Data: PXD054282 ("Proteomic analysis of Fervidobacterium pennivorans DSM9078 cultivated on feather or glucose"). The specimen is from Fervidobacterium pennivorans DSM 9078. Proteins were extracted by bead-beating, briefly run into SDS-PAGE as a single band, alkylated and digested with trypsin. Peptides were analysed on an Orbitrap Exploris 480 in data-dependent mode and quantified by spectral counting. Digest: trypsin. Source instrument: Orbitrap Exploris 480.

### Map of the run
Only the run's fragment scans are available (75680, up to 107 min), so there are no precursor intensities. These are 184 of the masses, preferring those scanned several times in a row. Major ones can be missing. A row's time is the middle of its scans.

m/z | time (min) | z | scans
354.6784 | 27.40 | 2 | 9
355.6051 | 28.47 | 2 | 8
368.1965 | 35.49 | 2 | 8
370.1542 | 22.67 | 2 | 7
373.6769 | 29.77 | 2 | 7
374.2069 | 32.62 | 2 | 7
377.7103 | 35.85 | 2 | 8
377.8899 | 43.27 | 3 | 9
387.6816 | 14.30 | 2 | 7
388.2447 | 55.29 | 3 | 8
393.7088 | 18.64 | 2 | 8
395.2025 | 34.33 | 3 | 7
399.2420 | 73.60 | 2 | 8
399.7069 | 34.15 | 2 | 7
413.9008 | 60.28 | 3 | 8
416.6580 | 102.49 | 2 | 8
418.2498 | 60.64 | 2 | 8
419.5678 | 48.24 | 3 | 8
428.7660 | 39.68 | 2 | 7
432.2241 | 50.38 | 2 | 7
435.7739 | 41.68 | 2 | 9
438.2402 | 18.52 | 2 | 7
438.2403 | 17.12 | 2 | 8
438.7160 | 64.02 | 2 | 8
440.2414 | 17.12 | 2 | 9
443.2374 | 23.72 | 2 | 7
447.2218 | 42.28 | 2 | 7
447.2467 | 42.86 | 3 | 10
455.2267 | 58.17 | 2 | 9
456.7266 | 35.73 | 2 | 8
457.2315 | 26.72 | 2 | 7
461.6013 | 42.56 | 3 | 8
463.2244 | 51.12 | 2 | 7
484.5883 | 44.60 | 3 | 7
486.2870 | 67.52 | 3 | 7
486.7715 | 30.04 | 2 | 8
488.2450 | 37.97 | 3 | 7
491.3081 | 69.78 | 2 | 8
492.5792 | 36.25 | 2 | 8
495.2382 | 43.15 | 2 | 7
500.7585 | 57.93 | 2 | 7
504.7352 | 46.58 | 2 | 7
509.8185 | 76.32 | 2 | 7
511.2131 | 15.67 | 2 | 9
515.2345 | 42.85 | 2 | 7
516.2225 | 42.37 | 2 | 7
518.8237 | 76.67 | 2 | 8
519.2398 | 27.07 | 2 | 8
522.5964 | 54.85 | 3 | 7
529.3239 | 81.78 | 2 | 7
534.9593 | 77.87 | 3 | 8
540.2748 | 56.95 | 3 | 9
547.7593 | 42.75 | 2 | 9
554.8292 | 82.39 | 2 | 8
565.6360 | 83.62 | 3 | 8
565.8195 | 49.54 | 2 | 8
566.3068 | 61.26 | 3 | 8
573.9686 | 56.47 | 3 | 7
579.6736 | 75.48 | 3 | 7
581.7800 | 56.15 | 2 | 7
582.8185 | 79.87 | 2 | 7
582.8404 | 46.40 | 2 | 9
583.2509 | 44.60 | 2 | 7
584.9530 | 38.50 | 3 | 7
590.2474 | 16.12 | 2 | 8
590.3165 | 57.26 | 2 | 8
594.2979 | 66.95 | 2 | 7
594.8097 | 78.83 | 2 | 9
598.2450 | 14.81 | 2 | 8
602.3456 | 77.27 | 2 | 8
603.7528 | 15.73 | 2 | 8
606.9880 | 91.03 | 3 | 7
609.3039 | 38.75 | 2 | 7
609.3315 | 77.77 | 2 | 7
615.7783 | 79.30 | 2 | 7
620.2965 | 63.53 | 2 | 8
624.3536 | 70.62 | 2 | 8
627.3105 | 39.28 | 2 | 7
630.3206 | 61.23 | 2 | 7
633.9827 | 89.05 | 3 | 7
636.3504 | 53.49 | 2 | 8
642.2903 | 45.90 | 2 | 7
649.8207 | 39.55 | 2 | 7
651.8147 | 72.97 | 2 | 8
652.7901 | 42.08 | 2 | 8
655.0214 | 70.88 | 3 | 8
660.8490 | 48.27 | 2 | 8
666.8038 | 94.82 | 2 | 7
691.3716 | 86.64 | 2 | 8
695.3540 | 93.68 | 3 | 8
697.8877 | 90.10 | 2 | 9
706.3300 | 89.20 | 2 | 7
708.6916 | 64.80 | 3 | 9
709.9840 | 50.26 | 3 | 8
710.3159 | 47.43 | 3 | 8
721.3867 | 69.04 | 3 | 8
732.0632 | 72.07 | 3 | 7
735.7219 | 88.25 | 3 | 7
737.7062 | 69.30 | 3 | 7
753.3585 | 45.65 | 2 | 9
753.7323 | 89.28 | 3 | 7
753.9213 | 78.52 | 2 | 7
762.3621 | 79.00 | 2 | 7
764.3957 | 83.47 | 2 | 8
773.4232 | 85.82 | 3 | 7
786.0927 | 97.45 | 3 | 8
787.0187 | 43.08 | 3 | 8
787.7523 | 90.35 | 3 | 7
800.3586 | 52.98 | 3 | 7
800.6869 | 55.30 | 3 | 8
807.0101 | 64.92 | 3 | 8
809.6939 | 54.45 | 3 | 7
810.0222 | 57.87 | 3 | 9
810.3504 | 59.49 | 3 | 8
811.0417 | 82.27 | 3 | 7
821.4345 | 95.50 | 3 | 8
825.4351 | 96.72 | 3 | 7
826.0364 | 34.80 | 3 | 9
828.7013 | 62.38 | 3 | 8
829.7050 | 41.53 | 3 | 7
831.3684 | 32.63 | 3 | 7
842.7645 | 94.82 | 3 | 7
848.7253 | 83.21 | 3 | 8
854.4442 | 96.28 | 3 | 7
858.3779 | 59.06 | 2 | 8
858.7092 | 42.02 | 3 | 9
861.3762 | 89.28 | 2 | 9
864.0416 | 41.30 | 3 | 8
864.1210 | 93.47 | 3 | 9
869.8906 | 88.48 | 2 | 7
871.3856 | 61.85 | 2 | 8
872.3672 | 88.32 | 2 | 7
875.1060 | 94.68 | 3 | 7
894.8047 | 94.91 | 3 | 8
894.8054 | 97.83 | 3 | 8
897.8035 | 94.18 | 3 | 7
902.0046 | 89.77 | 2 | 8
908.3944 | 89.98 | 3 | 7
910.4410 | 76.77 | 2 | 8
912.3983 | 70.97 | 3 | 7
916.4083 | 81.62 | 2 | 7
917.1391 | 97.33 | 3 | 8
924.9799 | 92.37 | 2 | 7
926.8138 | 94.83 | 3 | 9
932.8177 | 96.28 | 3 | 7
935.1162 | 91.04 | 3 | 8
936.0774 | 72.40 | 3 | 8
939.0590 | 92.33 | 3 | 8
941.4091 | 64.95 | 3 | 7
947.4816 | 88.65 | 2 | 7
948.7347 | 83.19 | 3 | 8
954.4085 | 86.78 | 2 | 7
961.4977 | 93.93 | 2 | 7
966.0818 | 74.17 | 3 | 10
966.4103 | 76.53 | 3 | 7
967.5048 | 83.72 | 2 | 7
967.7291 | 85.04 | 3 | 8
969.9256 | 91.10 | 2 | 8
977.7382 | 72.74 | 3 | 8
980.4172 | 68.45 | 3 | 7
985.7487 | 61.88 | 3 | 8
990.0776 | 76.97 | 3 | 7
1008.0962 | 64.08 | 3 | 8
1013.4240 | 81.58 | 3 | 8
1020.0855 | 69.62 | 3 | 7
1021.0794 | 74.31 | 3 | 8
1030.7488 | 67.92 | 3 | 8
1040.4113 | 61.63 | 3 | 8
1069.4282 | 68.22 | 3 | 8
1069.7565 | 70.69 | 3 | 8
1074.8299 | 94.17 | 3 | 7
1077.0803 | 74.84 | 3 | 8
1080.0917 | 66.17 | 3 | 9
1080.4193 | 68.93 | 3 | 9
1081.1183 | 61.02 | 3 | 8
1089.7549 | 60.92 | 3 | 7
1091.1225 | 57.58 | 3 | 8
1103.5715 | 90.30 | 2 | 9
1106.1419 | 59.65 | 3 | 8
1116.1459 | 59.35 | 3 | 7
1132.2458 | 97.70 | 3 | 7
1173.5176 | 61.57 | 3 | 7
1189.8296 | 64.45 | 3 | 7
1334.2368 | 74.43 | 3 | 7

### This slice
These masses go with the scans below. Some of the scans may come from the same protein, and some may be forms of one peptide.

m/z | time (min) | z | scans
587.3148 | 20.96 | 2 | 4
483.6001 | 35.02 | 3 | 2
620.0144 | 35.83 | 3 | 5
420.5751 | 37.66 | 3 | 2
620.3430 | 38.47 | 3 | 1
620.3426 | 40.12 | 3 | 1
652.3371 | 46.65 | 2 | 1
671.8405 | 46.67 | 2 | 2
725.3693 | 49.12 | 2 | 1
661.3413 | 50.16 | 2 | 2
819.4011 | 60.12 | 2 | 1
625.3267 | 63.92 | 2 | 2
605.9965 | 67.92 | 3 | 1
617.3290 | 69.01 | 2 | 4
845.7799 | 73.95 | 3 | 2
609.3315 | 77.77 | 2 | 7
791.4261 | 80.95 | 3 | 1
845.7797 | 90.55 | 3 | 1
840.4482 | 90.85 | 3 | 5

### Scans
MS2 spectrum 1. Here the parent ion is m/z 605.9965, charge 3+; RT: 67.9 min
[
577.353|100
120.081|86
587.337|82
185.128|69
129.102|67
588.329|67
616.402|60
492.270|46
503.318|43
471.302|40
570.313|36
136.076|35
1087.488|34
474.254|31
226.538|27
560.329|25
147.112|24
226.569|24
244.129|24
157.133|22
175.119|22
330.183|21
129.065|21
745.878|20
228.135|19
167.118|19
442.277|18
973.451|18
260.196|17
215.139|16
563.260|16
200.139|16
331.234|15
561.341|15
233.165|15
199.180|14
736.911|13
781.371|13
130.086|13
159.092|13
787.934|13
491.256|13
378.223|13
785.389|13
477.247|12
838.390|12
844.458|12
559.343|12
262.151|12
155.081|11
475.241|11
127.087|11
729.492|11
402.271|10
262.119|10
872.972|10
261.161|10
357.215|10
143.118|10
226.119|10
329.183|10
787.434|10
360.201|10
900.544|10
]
ID: AGNTVREGMGNIITAALK, 99%
Protein: ABC-type dipeptide transport system, periplasmic component (Ferpe_1837, H9UEE5)
Matched peaks:
129.065	b2
129.102	y1-18
130.086	y1-17
147.112	y1
226.119	int(TAA-18)
244.129	int(TAA)
260.196	y2
331.234	y3
357.215	int(ITAA)
402.271	y4
503.318	y5
616.402	y6
729.492	y7
736.911	y14^2
785.389	b8
787.434	y15^2
787.934	y15^2 13C
844.458	y16^2
872.972	y17^2
900.544	y9
973.451	b10
1087.488	b11

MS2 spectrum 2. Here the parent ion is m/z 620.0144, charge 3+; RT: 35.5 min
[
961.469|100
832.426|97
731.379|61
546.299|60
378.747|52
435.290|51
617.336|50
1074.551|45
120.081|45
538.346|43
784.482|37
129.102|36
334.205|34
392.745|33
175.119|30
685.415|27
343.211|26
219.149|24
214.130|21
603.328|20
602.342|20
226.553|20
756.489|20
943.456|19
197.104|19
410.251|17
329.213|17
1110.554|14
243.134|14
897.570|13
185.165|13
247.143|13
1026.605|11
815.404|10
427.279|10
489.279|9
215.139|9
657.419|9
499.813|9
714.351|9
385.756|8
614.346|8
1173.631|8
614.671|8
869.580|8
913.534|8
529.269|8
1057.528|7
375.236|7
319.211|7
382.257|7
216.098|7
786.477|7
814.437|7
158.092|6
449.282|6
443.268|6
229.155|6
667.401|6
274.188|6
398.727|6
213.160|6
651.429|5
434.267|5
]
ID: GRPVKFVIETNAGNTVR, 99%
Protein: ABC-type dipeptide transport system, periplasmic component (Ferpe_1837, H9UEE5)
Matched peaks:
120.081	Imm-F
158.092	y1-17
175.119	y1
185.165	int(VI-28)
197.104	b2-17
213.160	int(VI)
214.130	b2
215.139	int(IE-28)
216.098	int(TN)
219.149	int(FV-28)
243.134	int(IE)
247.143	int(FV)
274.188	y2
334.205	b6-18^2
343.211	b6^2
375.236	y3
382.257	a4
392.745	b7^2
410.251	b4
449.282	b8^2
489.279	y4
529.269	y5-17
538.346	b5
546.299	y5
617.336	y6
657.419	a6
667.401	b6-18
685.415	b6
714.351	y7-17
731.379	y7
756.489	a7
784.482	b7
814.437	y15-17^2
815.404	y8-17
832.426	y8
897.570	b8
943.456	y9-18
961.469	y9
1026.605	b9
1057.528	y10-17
1074.551	y10
1173.631	y11

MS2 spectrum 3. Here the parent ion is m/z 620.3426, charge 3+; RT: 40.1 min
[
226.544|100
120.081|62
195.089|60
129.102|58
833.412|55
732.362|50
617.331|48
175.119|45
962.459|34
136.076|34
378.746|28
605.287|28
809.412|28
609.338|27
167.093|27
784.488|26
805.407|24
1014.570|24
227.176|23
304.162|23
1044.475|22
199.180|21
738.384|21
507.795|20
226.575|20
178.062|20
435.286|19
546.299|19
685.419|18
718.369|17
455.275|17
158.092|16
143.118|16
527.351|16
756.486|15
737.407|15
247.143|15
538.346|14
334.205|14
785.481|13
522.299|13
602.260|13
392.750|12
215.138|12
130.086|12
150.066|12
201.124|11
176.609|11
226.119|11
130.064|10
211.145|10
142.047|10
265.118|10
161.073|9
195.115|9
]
Compared with scan 2, the neutral mass is about 0.98 Da heavier. The peaks in common include scan 2's b5, b6, b7, b7^2, y1, y5 and y6. Moved by the same mass: that scan's y7 to 732.362, y8 to 833.412, y9 to 962.459.
ID: GRPVKFVIETN(deam)AGNTVR, 99%
Protein: ABC-type dipeptide transport system, periplasmic component (Ferpe_1837, H9UEE5)
Matched peaks:
120.081	Imm-F
158.092	y1-17
175.119	y1
334.205	b6-18^2
392.750	b7^2
538.346	b5
546.299	y5
617.331	y6
685.419	b6
732.362	y7
756.486	a7
784.488	b7
833.412	y8
962.459	y9

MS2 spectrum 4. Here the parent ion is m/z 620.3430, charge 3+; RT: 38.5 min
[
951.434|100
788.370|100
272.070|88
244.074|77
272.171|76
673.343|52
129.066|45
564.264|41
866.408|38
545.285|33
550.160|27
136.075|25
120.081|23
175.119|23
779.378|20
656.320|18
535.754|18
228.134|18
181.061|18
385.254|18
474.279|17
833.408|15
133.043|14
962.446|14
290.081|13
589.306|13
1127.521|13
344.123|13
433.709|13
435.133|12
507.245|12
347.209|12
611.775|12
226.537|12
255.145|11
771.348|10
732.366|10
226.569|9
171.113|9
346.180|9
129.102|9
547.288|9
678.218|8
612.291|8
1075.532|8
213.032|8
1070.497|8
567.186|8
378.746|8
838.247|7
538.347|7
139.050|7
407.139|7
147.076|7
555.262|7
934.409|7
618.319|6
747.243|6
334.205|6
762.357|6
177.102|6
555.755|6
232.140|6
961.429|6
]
Same precursor as scan 3, but 2 min earlier. A modification may sit on another residue here, which would move the fragments between the two sites. Recurring here: scan 3's b5, y1, y7, y8 and y9.
ID: GRPVKFVIETNAGN(deam)TVR, 80%
Protein: ABC-type dipeptide transport system, periplasmic component (Ferpe_1837, H9UEE5), if the peptide is right
Matched peaks:
120.081	Imm-F
175.119	y1
334.205	b6-18^2
538.347	b5
547.288	y5
618.319	y6
732.366	y7
833.408	y8
962.446	y9
1075.532	y10

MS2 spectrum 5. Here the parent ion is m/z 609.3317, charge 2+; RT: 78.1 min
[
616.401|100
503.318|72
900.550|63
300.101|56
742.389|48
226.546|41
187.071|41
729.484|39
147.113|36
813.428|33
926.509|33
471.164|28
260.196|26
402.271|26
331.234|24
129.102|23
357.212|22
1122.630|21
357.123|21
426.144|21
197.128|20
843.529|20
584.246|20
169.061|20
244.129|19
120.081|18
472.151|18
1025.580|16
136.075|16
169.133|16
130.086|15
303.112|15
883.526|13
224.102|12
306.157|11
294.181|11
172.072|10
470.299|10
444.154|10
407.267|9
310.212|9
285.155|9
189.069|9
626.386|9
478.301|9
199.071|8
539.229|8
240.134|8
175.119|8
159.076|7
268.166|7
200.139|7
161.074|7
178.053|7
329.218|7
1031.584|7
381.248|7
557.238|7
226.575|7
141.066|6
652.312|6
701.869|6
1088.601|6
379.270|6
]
Relative to scan 1, this peptide measures about 598.32 Da lighter. The peaks in common include that scan's y1, y2, y3, y4, y5, y6, y7 and y9. Shifted by that mass: scan 1's b8 to 187.071 (b2 here).
ID: EGMGNIITAALK, 99%
Protein: ABC-type dipeptide transport system, periplasmic component (Ferpe_1837, H9UEE5)
Matched peaks:
129.102	y1-18
130.086	y1-17
147.113	y1
159.076	a2
161.074	int(GM-28)
169.061	b2-18
172.072	int(GN)
187.071	b2
189.069	int(GM)
244.129	int(TAA)
260.196	y2
285.155	int(GNI)
300.101	b3-18
303.112	int(MGN)
331.234	y3
357.123	b4-18
357.212	int(ITAA)
402.271	y4
471.164	b5-18
472.151	b5-17
503.318	y5
584.246	b6-18
616.401	y6
729.484	y7
843.529	y8
883.526	y9-17
900.550	y9
1031.584	y10

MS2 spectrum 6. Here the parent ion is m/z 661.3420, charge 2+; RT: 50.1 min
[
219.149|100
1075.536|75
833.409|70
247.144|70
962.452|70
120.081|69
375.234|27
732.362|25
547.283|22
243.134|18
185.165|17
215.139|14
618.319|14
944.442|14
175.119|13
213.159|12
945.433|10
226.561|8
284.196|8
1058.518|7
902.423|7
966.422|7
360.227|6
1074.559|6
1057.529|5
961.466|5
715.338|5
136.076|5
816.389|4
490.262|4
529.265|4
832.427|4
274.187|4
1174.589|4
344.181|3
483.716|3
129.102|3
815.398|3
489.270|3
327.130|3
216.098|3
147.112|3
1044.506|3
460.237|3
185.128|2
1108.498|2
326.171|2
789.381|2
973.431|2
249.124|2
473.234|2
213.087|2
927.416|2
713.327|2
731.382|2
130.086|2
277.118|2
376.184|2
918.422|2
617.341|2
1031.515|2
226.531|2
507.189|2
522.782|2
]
Against scan 3, the neutral mass is about 537.34 Da lighter. The peaks in common include that scan's y1, y7, y8 and y9. Moved by the same mass: scan 3's b7 to 247.144 (b2 here).
ID: FVIETNAGN(deam)TVR, 99%
Protein: ABC-type dipeptide transport system, periplasmic component (Ferpe_1837, H9UEE5)
Matched peaks:
120.081	Imm-F
175.119	y1
185.165	int(VI-28)
213.159	int(VI)
215.139	int(IE-28)
216.098	int(TN)
219.149	a2
243.134	int(IE)
247.144	b2
274.187	y2
326.171	int(IET-18)
344.181	int(IET)
360.227	b3
375.234	y3
473.234	y4-17
489.270	b4
490.262	y4
547.283	y5
618.319	y6
715.338	y7-17
732.362	y7
815.398	b8-17
816.389	y8-17
833.409	y8
944.442	y9-18
945.433	y9-17
962.452	y9
1057.529	y10-18
1058.518	y10-17
1075.536	y10

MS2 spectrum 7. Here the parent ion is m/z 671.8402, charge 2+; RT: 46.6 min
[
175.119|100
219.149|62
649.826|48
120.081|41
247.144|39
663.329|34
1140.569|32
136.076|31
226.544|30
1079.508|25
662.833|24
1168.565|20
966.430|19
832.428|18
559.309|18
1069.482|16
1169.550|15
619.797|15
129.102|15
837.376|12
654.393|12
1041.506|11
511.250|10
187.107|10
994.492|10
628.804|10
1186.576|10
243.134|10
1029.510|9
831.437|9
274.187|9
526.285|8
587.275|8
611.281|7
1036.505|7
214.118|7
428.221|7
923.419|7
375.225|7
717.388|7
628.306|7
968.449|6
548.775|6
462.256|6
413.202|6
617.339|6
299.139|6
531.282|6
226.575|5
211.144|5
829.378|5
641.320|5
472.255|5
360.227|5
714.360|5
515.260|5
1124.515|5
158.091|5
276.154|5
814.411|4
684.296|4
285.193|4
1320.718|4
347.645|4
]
Compared with scan 6, this peptide measures about 21.00 Da heavier. Shared peaks include scan 6's b2, b3, y1 and y2.
ID: FVIETNAGNTVR with a sodium ion in place of a proton (+21.982 Da); the site is not settled, 90%
Protein: ABC-type dipeptide transport system, periplasmic component (Ferpe_1837, H9UEE5)
Matched peaks:
120.081	Imm-F
158.091	y1-17
175.119	y1
219.149	a2
247.144	b2
274.187	y2
360.227	b3
472.255	y4-17
511.250	b4
548.775	y10^2
617.339	y6
662.833	parent-18^2
663.329	parent-17^2
714.360	y7-17
814.411	y8-18
832.428	y8
837.376	b8-17
966.430	y9-17
968.449	b9
1069.482	b10
1079.508	y10-17
1140.569	a11
1168.565	b11

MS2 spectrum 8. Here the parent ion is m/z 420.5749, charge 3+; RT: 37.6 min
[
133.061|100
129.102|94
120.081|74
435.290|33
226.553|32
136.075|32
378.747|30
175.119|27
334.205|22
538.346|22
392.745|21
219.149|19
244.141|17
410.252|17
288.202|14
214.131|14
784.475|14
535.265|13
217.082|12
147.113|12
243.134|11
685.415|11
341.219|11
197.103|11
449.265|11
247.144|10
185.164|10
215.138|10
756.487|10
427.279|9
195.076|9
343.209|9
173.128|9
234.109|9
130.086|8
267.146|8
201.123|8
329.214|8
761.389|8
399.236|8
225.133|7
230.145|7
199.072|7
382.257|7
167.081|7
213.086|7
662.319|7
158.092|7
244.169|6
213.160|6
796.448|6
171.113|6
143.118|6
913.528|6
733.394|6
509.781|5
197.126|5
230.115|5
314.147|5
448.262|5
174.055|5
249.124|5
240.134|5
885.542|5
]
Against scan 2, this peptide measures about 598.32 Da lighter. The peaks in common include scan 2's b2, b4, b5, b6, b6^2, b7 and b7^2. Shifted by that mass: that scan's y7 to 133.061 (y1 here), y8 to 234.109 (y2 here).
ID: GRPVKFVIETN, 99%
Protein: ABC-type dipeptide transport system, periplasmic component (Ferpe_1837, H9UEE5)
Matched peaks:
120.081	Imm-F
133.061	y1
197.103	b2-17
214.131	b2
217.082	y2-17
234.109	y2
334.205	b6-18^2
343.209	b6^2
382.257	a4
392.745	b7^2
410.252	b4
538.346	b5
685.415	b6
756.487	a7
784.475	b7

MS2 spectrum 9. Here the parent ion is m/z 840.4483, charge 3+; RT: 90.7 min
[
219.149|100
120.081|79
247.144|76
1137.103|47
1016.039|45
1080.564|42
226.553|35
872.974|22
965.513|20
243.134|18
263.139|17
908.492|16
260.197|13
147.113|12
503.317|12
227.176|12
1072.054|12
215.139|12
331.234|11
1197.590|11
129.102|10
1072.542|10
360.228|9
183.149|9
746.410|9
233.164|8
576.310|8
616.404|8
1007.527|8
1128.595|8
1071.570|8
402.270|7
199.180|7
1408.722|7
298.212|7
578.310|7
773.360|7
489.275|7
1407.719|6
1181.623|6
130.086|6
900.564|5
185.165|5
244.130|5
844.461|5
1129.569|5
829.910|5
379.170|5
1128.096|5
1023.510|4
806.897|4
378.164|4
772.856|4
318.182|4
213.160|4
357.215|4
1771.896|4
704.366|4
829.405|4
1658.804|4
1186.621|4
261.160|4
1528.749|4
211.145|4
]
Compared with scan 1, this peptide measures about 703.36 Da heavier. Shared peaks include that scan's y1, y2, y3, y4, y5, y6, y16^2 and y17^2.
ID: FVIETNAGNTVREGMGNIITAALK, 99%
Protein: ABC-type dipeptide transport system, periplasmic component (Ferpe_1837, H9UEE5)
Matched peaks:
120.081	Imm-F
129.102	y1-18
130.086	y1-17
147.113	y1
185.165	int(VI-28)
199.180	int(II-28)
213.160	int(VI)
215.139	int(IT)
219.149	a2
227.176	int(II)
243.134	int(IE)
244.130	int(TAA)
247.144	b2
260.197	y2
331.234	y3
357.215	int(ITAA)
360.228	b3
402.270	y4
489.275	b4
503.317	y5
616.404	y6
704.366	b6
844.461	y16^2
872.974	y17^2
908.492	y18^2
965.513	y19^2
1007.527	y20-17^2
1016.039	y20^2
1072.054	y21-17^2
1080.564	y21^2
1128.096	y22-18^2
1128.595	y22-17^2
1137.103	y22^2
1658.804	b16-18

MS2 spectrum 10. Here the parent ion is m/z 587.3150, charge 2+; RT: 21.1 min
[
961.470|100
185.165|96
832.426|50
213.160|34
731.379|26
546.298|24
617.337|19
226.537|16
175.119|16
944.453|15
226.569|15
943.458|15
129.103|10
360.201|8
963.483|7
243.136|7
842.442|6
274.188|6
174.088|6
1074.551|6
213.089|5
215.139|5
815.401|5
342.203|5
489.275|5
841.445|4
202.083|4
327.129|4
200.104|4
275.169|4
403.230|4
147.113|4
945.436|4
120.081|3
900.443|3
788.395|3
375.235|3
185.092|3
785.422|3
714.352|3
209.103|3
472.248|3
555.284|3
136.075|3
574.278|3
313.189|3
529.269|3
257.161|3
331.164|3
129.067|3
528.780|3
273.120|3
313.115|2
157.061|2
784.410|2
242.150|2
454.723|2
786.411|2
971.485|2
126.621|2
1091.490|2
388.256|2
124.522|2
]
Compared with scan 2, this peptide measures about 684.41 Da lighter. Shared peaks include scan 2's y3, y4, y5, y6, y7, y8, y9 and y10. Shifted by that mass: scan 2's b8 to 213.160 (b2 here), b9 to 342.203 (b3 here).
ID: VIETNAGNTVR, 99%
Protein: ABC-type dipeptide transport system, periplasmic component (Ferpe_1837, H9UEE5)
Matched peaks:
129.067	int(AG)
175.119	y1
185.165	a2
213.160	b2
215.139	int(IE-28)
243.136	int(IE)
257.161	y2-17
273.120	int(GNT)
274.188	y2
342.203	b3
375.235	y3
472.248	y4-17
489.275	y4
528.780	y10-18^2
529.269	y5-17
546.298	y5
617.337	y6
714.352	y7-17
731.379	y7
815.401	y8-17
832.426	y8
900.443	b9
943.458	y9-18
944.453	y9-18 13C
961.470	y9
1074.551	y10

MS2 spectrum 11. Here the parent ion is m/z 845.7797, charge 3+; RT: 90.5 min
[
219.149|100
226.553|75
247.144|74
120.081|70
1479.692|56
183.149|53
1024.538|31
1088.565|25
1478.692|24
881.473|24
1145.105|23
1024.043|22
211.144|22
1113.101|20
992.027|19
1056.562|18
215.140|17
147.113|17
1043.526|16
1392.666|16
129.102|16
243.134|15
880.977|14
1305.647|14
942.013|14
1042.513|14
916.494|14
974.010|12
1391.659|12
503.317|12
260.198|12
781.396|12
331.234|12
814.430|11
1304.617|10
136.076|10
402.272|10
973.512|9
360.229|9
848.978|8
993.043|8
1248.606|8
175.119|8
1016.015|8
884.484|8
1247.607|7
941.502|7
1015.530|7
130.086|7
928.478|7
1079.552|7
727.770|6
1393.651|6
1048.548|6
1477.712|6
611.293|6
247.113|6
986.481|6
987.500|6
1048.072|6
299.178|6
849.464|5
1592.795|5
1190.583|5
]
Relative to scan 9, this peptide measures about 15.99 Da heavier. Recurring here: scan 9's b2, b3, y1, y2, y3, y4 and y5. Moved by the same mass, divided by the ion's charge: that scan's y17^2 to 880.977, y18^2 to 916.494, y19^2 to 973.512, y20^2 to 1024.043, y21^2 to 1088.565.
ID: FVIETNAGNTVREGM(ox)GNIITAALK, 90%
Protein: ABC-type dipeptide transport system, periplasmic component (Ferpe_1837, H9UEE5)
Matched peaks:
120.081	Imm-F
129.102	y1-18
130.086	y1-17
147.113	y1
219.149	a2
247.144	b2
260.198	y2
331.234	y3
360.229	b3
402.272	y4
503.317	y5
848.978	y17-64^2
880.977	y17^2
881.473	y17^2 13C
916.494	y18^2
973.512	y19^2
974.010	y19^2 13C
1015.530	y20-17^2
1024.043	y20^2
1024.538	y20^2 13C
1056.562	y21-64^2
1079.552	y21-18^2
1088.565	y21^2
1113.101	y22-64^2
1145.105	y22^2

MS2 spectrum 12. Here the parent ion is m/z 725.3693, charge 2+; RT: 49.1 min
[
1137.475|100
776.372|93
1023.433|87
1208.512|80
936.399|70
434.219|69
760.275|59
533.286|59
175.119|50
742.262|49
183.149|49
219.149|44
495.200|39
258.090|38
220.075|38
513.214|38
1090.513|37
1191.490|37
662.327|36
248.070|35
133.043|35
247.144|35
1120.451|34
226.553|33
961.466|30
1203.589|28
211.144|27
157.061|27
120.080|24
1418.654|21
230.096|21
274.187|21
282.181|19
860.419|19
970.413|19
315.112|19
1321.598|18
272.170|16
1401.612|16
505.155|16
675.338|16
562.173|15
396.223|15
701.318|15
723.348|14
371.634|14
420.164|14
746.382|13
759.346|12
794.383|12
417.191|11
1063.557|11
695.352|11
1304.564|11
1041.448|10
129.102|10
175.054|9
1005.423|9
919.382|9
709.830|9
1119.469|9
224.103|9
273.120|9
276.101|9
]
Compared with scan 6, the neutral mass is about 128.05 Da heavier. Recurring here: that scan's b2. Moved by the same mass: that scan's y5 to 675.338 (y6 here), y6 to 746.382 (y7 here), y7 to 860.419 (y8 here), y8 to 961.466 (y9 here), y9 to 1090.513 (y10 here).
ID: FVIETNAGNTVRE, 90%
Protein: ABC-type dipeptide transport system, periplasmic component (Ferpe_1837, H9UEE5)
Matched peaks:
120.080	Imm-F
219.149	a2
247.144	b2
675.338	y6
746.382	y7
860.419	y8
961.466	y9
1090.513	y10
1203.589	y11

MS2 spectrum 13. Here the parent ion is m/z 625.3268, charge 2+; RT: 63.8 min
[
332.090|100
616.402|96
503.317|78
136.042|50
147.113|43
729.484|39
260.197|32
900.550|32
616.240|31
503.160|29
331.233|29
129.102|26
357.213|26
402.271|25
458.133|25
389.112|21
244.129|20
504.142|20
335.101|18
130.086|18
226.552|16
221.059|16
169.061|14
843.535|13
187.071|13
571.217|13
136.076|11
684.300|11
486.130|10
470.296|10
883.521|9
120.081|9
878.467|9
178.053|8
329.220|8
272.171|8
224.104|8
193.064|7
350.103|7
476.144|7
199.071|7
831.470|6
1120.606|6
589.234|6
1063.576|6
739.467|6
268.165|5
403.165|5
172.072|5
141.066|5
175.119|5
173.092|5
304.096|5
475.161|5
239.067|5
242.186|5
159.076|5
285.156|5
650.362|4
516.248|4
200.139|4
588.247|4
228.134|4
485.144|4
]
Against scan 5, this peptide measures about 31.99 Da heavier. The peaks in common include scan 5's y2, y3, y4, y5, y6, y7, y8 and y9. Moved by the same mass: that scan's y10 to 1063.576.
ID: EGM(diox)GNIITAALK, 90%
Protein: ABC-type dipeptide transport system, periplasmic component (Ferpe_1837, H9UEE5)
Matched peaks:
129.102	y1-18
130.086	y1-17
147.113	y1
159.076	a2
169.061	b2-18
172.072	int(GN)
173.092	int(TA)
187.071	b2
193.064	int(GM(diox)-28)
200.139	int(NI-28)
221.059	int(GM(diox))
228.134	int(NI)
242.186	y2-18
244.129	int(TAA)
260.197	y2
285.156	int(GNI)
331.233	y3
332.090	b3-18
335.101	int(M(diox)GN)
350.103	b3
357.213	int(ITAA)
389.112	b4-18
402.271	y4
503.160	b5-18
503.317	y5
504.142	b5-17
616.240	b6-18
616.402	y6
729.484	y7
843.535	y8
883.521	y9-17
900.550	y9
1063.576	y10
1120.606	y11

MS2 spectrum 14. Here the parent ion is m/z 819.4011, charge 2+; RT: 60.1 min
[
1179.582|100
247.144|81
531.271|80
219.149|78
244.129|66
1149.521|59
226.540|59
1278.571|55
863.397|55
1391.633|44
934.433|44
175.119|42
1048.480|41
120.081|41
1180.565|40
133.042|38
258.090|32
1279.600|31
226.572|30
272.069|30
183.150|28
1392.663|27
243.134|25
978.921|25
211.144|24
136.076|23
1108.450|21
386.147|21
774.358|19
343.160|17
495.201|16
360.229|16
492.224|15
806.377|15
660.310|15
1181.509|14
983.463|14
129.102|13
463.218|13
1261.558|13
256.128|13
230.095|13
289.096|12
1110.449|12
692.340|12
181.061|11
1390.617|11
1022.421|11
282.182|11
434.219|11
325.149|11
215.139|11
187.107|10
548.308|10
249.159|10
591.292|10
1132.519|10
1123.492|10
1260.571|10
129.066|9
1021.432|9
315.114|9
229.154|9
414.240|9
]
Relative to scan 12, the neutral mass is about 188.06 Da heavier. Shared peaks include that scan's b2. Moved by the same mass: scan 12's y6 to 863.397 (y8 here), y7 to 934.433 (y9 here), y8 to 1048.480 (y10 here), y9 to 1149.521 (y11 here), y10 to 1278.571 (y12 here).
ID: FVIETNAGNTVREGM, 99%
Protein: ABC-type dipeptide transport system, periplasmic component (Ferpe_1837, H9UEE5)
Matched peaks:
120.081	Imm-F
219.149	a2
247.144	b2
360.229	b3
492.224	y4
591.292	y5
692.340	y6
806.377	y7
863.397	y8
934.433	y9
1048.480	y10
1132.519	y11-17
1149.521	y11
1260.571	y12-18
1261.558	y12-17
1278.571	y12
1391.633	y13

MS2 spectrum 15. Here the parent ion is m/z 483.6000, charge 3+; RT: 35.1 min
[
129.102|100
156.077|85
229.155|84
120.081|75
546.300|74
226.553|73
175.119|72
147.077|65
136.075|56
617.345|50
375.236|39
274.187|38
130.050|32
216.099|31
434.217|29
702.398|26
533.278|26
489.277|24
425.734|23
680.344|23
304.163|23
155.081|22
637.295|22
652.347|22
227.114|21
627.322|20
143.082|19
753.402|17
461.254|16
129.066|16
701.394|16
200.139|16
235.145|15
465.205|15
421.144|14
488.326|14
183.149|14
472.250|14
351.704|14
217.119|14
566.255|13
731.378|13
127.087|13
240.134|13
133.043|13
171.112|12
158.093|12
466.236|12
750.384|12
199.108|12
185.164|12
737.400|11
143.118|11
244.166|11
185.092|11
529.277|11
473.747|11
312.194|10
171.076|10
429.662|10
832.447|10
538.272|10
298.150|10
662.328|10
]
Compared with scan 10, the neutral mass is about 275.16 Da heavier. The peaks in common include scan 10's y1, y2, y4, y5, y6 and y7. Moved by the same mass: scan 10's b2 to 488.326 (b4 here).
ID: KFVIETNAGNTVR, 99%
Protein: ABC-type dipeptide transport system, periplasmic component (Ferpe_1837, H9UEE5)
Matched peaks:
120.081	Imm-F
158.093	y1-17
175.119	y1
274.187	y2
375.236	b3
472.250	y4-17
488.326	b4
489.277	y4
529.277	y5-17
546.300	y5
617.345	y6
652.347	y12-17^2
701.394	b6-17
731.378	y7
832.447	b7

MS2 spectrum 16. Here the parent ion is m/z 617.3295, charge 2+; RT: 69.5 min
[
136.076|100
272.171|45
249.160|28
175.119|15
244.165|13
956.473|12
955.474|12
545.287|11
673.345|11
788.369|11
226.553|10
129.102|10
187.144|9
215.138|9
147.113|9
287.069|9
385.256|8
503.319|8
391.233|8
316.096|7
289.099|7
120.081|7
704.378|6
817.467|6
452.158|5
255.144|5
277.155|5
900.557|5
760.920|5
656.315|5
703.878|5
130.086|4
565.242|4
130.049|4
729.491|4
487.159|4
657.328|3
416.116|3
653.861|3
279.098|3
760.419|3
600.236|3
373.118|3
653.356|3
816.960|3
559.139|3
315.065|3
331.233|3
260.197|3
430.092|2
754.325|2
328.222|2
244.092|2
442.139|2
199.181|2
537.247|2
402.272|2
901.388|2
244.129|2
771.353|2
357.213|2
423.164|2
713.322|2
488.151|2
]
Compared with scan 5, this peptide measures about 16.00 Da heavier. Recurring here: scan 5's y1, y2, y3, y4, y5, y7 and y9.
ID: EGM(ox)GNIITAALK, 90%
Protein: ABC-type dipeptide transport system, periplasmic component (Ferpe_1837, H9UEE5)
Matched peaks:
129.102	y1-18
130.086	y1-17
147.113	y1
260.197	y2
316.096	b3-18
331.233	y3
373.118	b4-18
402.272	y4
487.159	b5-18
503.319	y5
729.491	y7
900.557	y9

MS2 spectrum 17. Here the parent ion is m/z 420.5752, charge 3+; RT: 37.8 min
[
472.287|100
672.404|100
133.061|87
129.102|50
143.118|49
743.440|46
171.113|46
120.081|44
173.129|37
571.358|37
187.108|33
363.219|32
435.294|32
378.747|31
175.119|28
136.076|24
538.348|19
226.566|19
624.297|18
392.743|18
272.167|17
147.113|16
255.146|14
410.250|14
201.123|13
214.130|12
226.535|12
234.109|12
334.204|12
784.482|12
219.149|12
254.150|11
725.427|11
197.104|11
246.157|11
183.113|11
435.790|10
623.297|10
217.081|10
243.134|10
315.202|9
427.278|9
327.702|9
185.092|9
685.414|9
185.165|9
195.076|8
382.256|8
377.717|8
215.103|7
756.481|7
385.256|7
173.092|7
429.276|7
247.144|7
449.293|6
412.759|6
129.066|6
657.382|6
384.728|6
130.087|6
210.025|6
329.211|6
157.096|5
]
Same precursor as scan 8 and at about the same time. The peaks in common include that scan's b2, b4, b5, b6, b7, b7^2, y1 and y2.
ID: GRPVKFVIETN, 99%
Protein: ABC-type dipeptide transport system, periplasmic component (Ferpe_1837, H9UEE5)
Matched peaks:
120.081	Imm-F
133.061	y1
197.104	b2-17
214.130	b2
217.081	y2-17
234.109	y2
334.204	b6-18^2
382.256	a4
392.743	b7^2
410.250	b4
449.293	b8^2
538.348	b5
571.358	int(PVKFV)
685.414	b6
784.482	b7

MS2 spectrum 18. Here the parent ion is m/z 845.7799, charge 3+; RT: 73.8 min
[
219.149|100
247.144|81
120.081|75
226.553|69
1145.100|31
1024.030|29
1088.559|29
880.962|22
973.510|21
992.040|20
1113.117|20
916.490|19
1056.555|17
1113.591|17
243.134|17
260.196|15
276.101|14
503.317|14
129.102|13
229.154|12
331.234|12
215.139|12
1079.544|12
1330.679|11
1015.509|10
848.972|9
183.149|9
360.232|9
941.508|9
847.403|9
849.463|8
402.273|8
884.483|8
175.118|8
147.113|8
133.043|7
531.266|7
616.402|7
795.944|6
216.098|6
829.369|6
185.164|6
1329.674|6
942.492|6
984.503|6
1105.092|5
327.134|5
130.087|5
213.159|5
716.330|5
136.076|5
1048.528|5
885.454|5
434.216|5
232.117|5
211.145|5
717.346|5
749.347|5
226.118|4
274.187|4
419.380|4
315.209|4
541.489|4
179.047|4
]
The same precursor as scan 11, but 17 min earlier. Shared peaks include that scan's y4, y5, y17^2, y18^2, y19^2, y20^2, y21^2 and y22^2.
ID: FVIETNAGNTVREGM(ox)GNIITAALK, 99%
Protein: ABC-type dipeptide transport system, periplasmic component (Ferpe_1837, H9UEE5)
Matched peaks:
120.081	Imm-F
129.102	y1-18
130.087	y1-17
147.113	y1
185.164	int(VI-28)
213.159	int(VI)
215.139	int(IT)
216.098	int(TN)
219.149	a2
243.134	int(IE)
247.144	b2
260.196	y2
331.234	y3
360.232	b3
402.273	y4
503.317	y5
616.402	y6
848.972	y17-64^2
880.962	y17^2
884.483	y18-64^2
916.490	y18^2
941.508	y19-64^2
973.510	y19^2
992.040	y20-64^2
1015.509	y20-17^2
1024.030	y20^2
1056.555	y21-64^2
1079.544	y21-18^2
1088.559	y21^2
1145.100	y22^2

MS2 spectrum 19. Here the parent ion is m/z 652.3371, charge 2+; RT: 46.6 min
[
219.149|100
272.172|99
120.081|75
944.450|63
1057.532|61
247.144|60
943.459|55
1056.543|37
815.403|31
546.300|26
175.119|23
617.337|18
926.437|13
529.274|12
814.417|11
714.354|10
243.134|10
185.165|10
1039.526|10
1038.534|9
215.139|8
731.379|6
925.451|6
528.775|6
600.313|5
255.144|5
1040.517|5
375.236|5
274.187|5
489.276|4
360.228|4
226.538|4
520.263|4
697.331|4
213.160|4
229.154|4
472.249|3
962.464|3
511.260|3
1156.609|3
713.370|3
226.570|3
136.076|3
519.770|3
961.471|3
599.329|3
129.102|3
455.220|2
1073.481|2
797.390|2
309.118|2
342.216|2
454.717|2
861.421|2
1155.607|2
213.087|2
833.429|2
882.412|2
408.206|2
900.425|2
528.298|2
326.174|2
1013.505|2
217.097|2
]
Against scan 6, this peptide measures about 18.01 Da lighter. The peaks in common include that scan's b2, b3, b4, y1, y2 and y3. Shifted by that mass: that scan's y7 to 714.354, y9 to 944.450, y10 to 1057.532.
ID: FVIETN(-nh3)AGNTVR, 65%
Protein: ABC-type dipeptide transport system, periplasmic component (Ferpe_1837, H9UEE5), if the peptide is right
Matched peaks:
120.081	Imm-F
175.119	y1
185.165	int(VI-28)
213.160	int(VI)
215.139	int(IE-28)
219.149	a2
243.134	int(IE)
247.144	b2
274.187	y2
342.216	b3-18
360.228	b3
375.236	y3
408.206	y8^2
472.249	y4-17
489.276	b4
520.263	y10-18^2
528.298	y5-18
529.274	y10^2
546.300	y5
599.329	y6-18
600.313	y6-17
617.337	y6
697.331	y7-17
714.354	y7
797.390	b8-18
815.403	b8
926.437	y9-18
944.450	y9
1039.526	y10-18
1040.517	y10-17
1057.532	y10
1156.609	y11

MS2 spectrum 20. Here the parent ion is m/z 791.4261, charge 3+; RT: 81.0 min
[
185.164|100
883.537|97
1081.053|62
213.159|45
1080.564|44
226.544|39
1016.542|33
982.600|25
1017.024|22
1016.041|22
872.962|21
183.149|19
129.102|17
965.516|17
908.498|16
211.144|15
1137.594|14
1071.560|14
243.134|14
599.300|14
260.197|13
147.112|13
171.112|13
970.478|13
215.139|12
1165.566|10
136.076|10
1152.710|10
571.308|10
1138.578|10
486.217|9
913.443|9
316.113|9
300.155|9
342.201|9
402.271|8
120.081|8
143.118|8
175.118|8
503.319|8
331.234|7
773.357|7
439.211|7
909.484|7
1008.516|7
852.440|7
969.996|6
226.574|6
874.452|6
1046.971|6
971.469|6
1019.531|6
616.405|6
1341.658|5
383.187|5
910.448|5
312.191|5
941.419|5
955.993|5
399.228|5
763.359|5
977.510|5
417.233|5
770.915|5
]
Against scan 9, the neutral mass is about 147.07 Da lighter. Recurring here: that scan's y4, y5, y6, y17^2, y18^2, y19^2, y20^2 and y21^2. Moved by the same mass: that scan's b3 to 213.159 (b2 here), b4 to 342.201 (b3 here).
ID: VIETNAGNTVREGMGNIITAALK, 99%
Protein: ABC-type dipeptide transport system, periplasmic component (Ferpe_1837, H9UEE5)
Matched peaks:
129.102	y1-18
147.112	y1
185.164	a2
213.159	b2
215.139	int(IT)
243.134	int(IE)
260.197	y2
331.234	y3
342.201	b3
402.271	y4
503.319	y5
616.405	y6
872.962	y17^2
883.537	y9-17
908.498	y18^2
965.516	y19^2
1016.041	y20^2
1016.542	y20^2 13C
1071.560	y21-18^2
1080.564	y21^2
1137.594	b11-18
1138.578	b11-17
1341.658	b13

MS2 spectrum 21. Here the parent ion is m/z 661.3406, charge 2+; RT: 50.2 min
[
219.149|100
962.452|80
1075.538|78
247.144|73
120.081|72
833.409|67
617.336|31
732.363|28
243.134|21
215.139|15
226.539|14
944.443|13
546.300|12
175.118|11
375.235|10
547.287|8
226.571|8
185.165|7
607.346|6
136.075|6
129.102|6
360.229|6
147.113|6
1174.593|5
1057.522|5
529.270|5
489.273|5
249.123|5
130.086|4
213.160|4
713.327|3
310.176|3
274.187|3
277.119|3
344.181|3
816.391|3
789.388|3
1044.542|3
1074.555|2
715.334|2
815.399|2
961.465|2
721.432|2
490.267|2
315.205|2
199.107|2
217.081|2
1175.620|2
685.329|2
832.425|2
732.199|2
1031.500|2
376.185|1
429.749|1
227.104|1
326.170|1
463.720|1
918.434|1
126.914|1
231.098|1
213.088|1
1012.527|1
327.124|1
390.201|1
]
The same precursor as scan 6 and at about the same time. A modification may sit on another residue here, which would move the fragments between the two sites. The peaks in common include that scan's b3, b4, y1, y2, y3, y7, y9 and y10.
ID: FVIETN(deam)AGNTVR, 95%
Protein: ABC-type dipeptide transport system, periplasmic component (Ferpe_1837, H9UEE5)
Matched peaks:
120.081	Imm-F
175.118	y1
185.165	int(VI-28)
213.088	int(ET-18)
213.160	int(VI)
215.139	int(IE-28)
217.081	int(TN(deam))
219.149	a2
231.098	int(ET)
243.134	int(IE)
247.144	b2
274.187	y2
326.170	int(IET-18)
344.181	int(IET)
360.229	b3
375.235	y3
489.273	b4
529.270	y5-17
546.300	y5
617.336	y6
715.334	y7-17
732.363	y7
815.399	b8-18
833.409	b8
944.443	y9-18
962.452	y9
1057.522	y10-18
1075.538	y10

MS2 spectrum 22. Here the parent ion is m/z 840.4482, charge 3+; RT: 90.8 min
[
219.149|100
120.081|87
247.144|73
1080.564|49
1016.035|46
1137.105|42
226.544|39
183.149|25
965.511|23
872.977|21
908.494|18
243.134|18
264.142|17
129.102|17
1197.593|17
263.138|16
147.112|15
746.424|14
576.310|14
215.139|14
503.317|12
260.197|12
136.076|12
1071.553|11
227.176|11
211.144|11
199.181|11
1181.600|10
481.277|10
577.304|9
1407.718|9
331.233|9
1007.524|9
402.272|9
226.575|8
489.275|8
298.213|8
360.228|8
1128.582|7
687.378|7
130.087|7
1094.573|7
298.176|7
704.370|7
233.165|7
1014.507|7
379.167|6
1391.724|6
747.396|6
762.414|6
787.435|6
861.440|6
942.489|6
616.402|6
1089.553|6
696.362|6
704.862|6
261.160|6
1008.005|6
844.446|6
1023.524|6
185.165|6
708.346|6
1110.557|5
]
The same precursor as scan 9 and at about the same time. The peaks in common include that scan's y6, y16^2, y17^2, y18^2, y19^2, y20^2, y21^2 and y22^2.
ID: FVIETNAGNTVREGMGNIITAALK, 99%
Protein: ABC-type dipeptide transport system, periplasmic component (Ferpe_1837, H9UEE5)
Matched peaks:
120.081	Imm-F
129.102	y1-18
130.087	y1-17
147.112	y1
199.181	int(II-28)
215.139	int(IT)
219.149	a2
227.176	int(II)
243.134	int(IE)
247.144	b2
260.197	y2
331.233	y3
360.228	b3
402.272	y4
489.275	b4
503.317	y5
616.402	y6
687.378	y13^2
704.370	b6
787.435	y15^2
844.446	y16^2
872.977	y17^2
908.494	y18^2
965.511	y19^2
1007.524	y20-17^2
1016.035	y20^2
1071.553	y21-18^2
1080.564	y21^2
1128.582	b11-18
1137.105	y22^2

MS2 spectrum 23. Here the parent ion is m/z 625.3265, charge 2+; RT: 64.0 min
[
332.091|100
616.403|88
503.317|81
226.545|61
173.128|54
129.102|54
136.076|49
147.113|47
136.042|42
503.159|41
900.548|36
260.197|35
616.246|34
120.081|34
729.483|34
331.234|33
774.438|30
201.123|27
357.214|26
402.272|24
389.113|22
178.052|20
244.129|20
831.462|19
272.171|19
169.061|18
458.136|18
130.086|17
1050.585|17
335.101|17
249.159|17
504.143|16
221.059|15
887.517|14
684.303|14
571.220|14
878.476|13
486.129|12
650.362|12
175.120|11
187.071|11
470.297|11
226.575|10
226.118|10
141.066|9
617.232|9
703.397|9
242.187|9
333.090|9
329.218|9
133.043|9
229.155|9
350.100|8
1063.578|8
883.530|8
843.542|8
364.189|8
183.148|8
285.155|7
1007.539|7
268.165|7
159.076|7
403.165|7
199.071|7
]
The same precursor as scan 13 and at about the same time. Recurring here: scan 13's y2, y3, y4, y5, y6, y7, y9 and y10.
ID: EGM(diox)GNIITAALK, 90%
Protein: ABC-type dipeptide transport system, periplasmic component (Ferpe_1837, H9UEE5)
Matched peaks:
129.102	y1-18
130.086	y1-17
147.113	y1
159.076	a2
169.061	b2-18
187.071	b2
221.059	int(GM(diox))
226.118	int(TAA-18)
242.187	y2-18
244.129	int(TAA)
260.197	y2
285.155	int(GNI)
331.234	y3
332.091	b3-18
335.101	int(M(diox)GN)
350.100	b3
357.214	int(ITAA)
389.113	b4-18
402.272	y4
503.159	b5-18
503.317	y5
504.143	b5-17
616.246	b6-18
616.403	y6
729.483	y7
883.530	y9-17
900.548	y9
1063.578	y10

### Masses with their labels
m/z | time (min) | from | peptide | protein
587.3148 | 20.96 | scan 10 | VIETNAGNTVR | ABC-type dipeptide transport system, periplasmic component (H9UEE5)
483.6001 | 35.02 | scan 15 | KFVIETNAGNTVR | ABC-type dipeptide transport system, periplasmic component (H9UEE5)
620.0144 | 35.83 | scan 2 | GRPVKFVIETNAGNTVR | ABC-type dipeptide transport system, periplasmic component (H9UEE5)
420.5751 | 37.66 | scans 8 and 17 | GRPVKFVIETN | ABC-type dipeptide transport system, periplasmic component (H9UEE5)
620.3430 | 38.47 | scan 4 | GRPVKFVIETNAGN(deam)TVR (uncertain) | ABC-type dipeptide transport system, periplasmic component (H9UEE5), if the peptide is right
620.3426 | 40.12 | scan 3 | GRPVKFVIETN(deam)AGNTVR | ABC-type dipeptide transport system, periplasmic component (H9UEE5)
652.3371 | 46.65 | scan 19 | FVIETN(-nh3)AGNTVR (uncertain) | ABC-type dipeptide transport system, periplasmic component (H9UEE5), if the peptide is right
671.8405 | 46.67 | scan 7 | FVIETNAGNTVR with a sodium ion in place of a proton (+21.982 Da) (unlocalised) | ABC-type dipeptide transport system, periplasmic component (H9UEE5)
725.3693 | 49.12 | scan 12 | FVIETNAGNTVRE | ABC-type dipeptide transport system, periplasmic component (H9UEE5)
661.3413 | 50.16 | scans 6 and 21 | FVIETNAGN(deam)TVR | ABC-type dipeptide transport system, periplasmic component (H9UEE5)
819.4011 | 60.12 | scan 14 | FVIETNAGNTVREGM | ABC-type dipeptide transport system, periplasmic component (H9UEE5)
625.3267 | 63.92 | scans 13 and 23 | EGM(diox)GNIITAALK | ABC-type dipeptide transport system, periplasmic component (H9UEE5)
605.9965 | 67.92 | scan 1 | AGNTVREGMGNIITAALK | ABC-type dipeptide transport system, periplasmic component (H9UEE5)
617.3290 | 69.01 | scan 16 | EGM(ox)GNIITAALK | ABC-type dipeptide transport system, periplasmic component (H9UEE5)
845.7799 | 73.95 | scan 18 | FVIETNAGNTVREGM(ox)GNIITAALK | ABC-type dipeptide transport system, periplasmic component (H9UEE5)
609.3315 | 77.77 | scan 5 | EGMGNIITAALK | ABC-type dipeptide transport system, periplasmic component (H9UEE5)
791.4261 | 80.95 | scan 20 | VIETNAGNTVREGMGNIITAALK | ABC-type dipeptide transport system, periplasmic component (H9UEE5)
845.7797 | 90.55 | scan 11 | FVIETNAGNTVREGM(ox)GNIITAALK | ABC-type dipeptide transport system, periplasmic component (H9UEE5)
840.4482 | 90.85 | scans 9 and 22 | FVIETNAGNTVREGMGNIITAALK | ABC-type dipeptide transport system, periplasmic component (H9UEE5)

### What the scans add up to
- Scans 1, 2, 3, 5, 6, 7, 8, 9, 10, 11, 12, 13, 14, 15, 16, 17, 18, 20, 21, 22 and 23: 11 peptides of ABC-type dipeptide transport system, periplasmic component (Ferpe_1837, H9UEE5). These scans cover residues 399-427 of its 577 residues. Scans 4 and 19 may belong here too.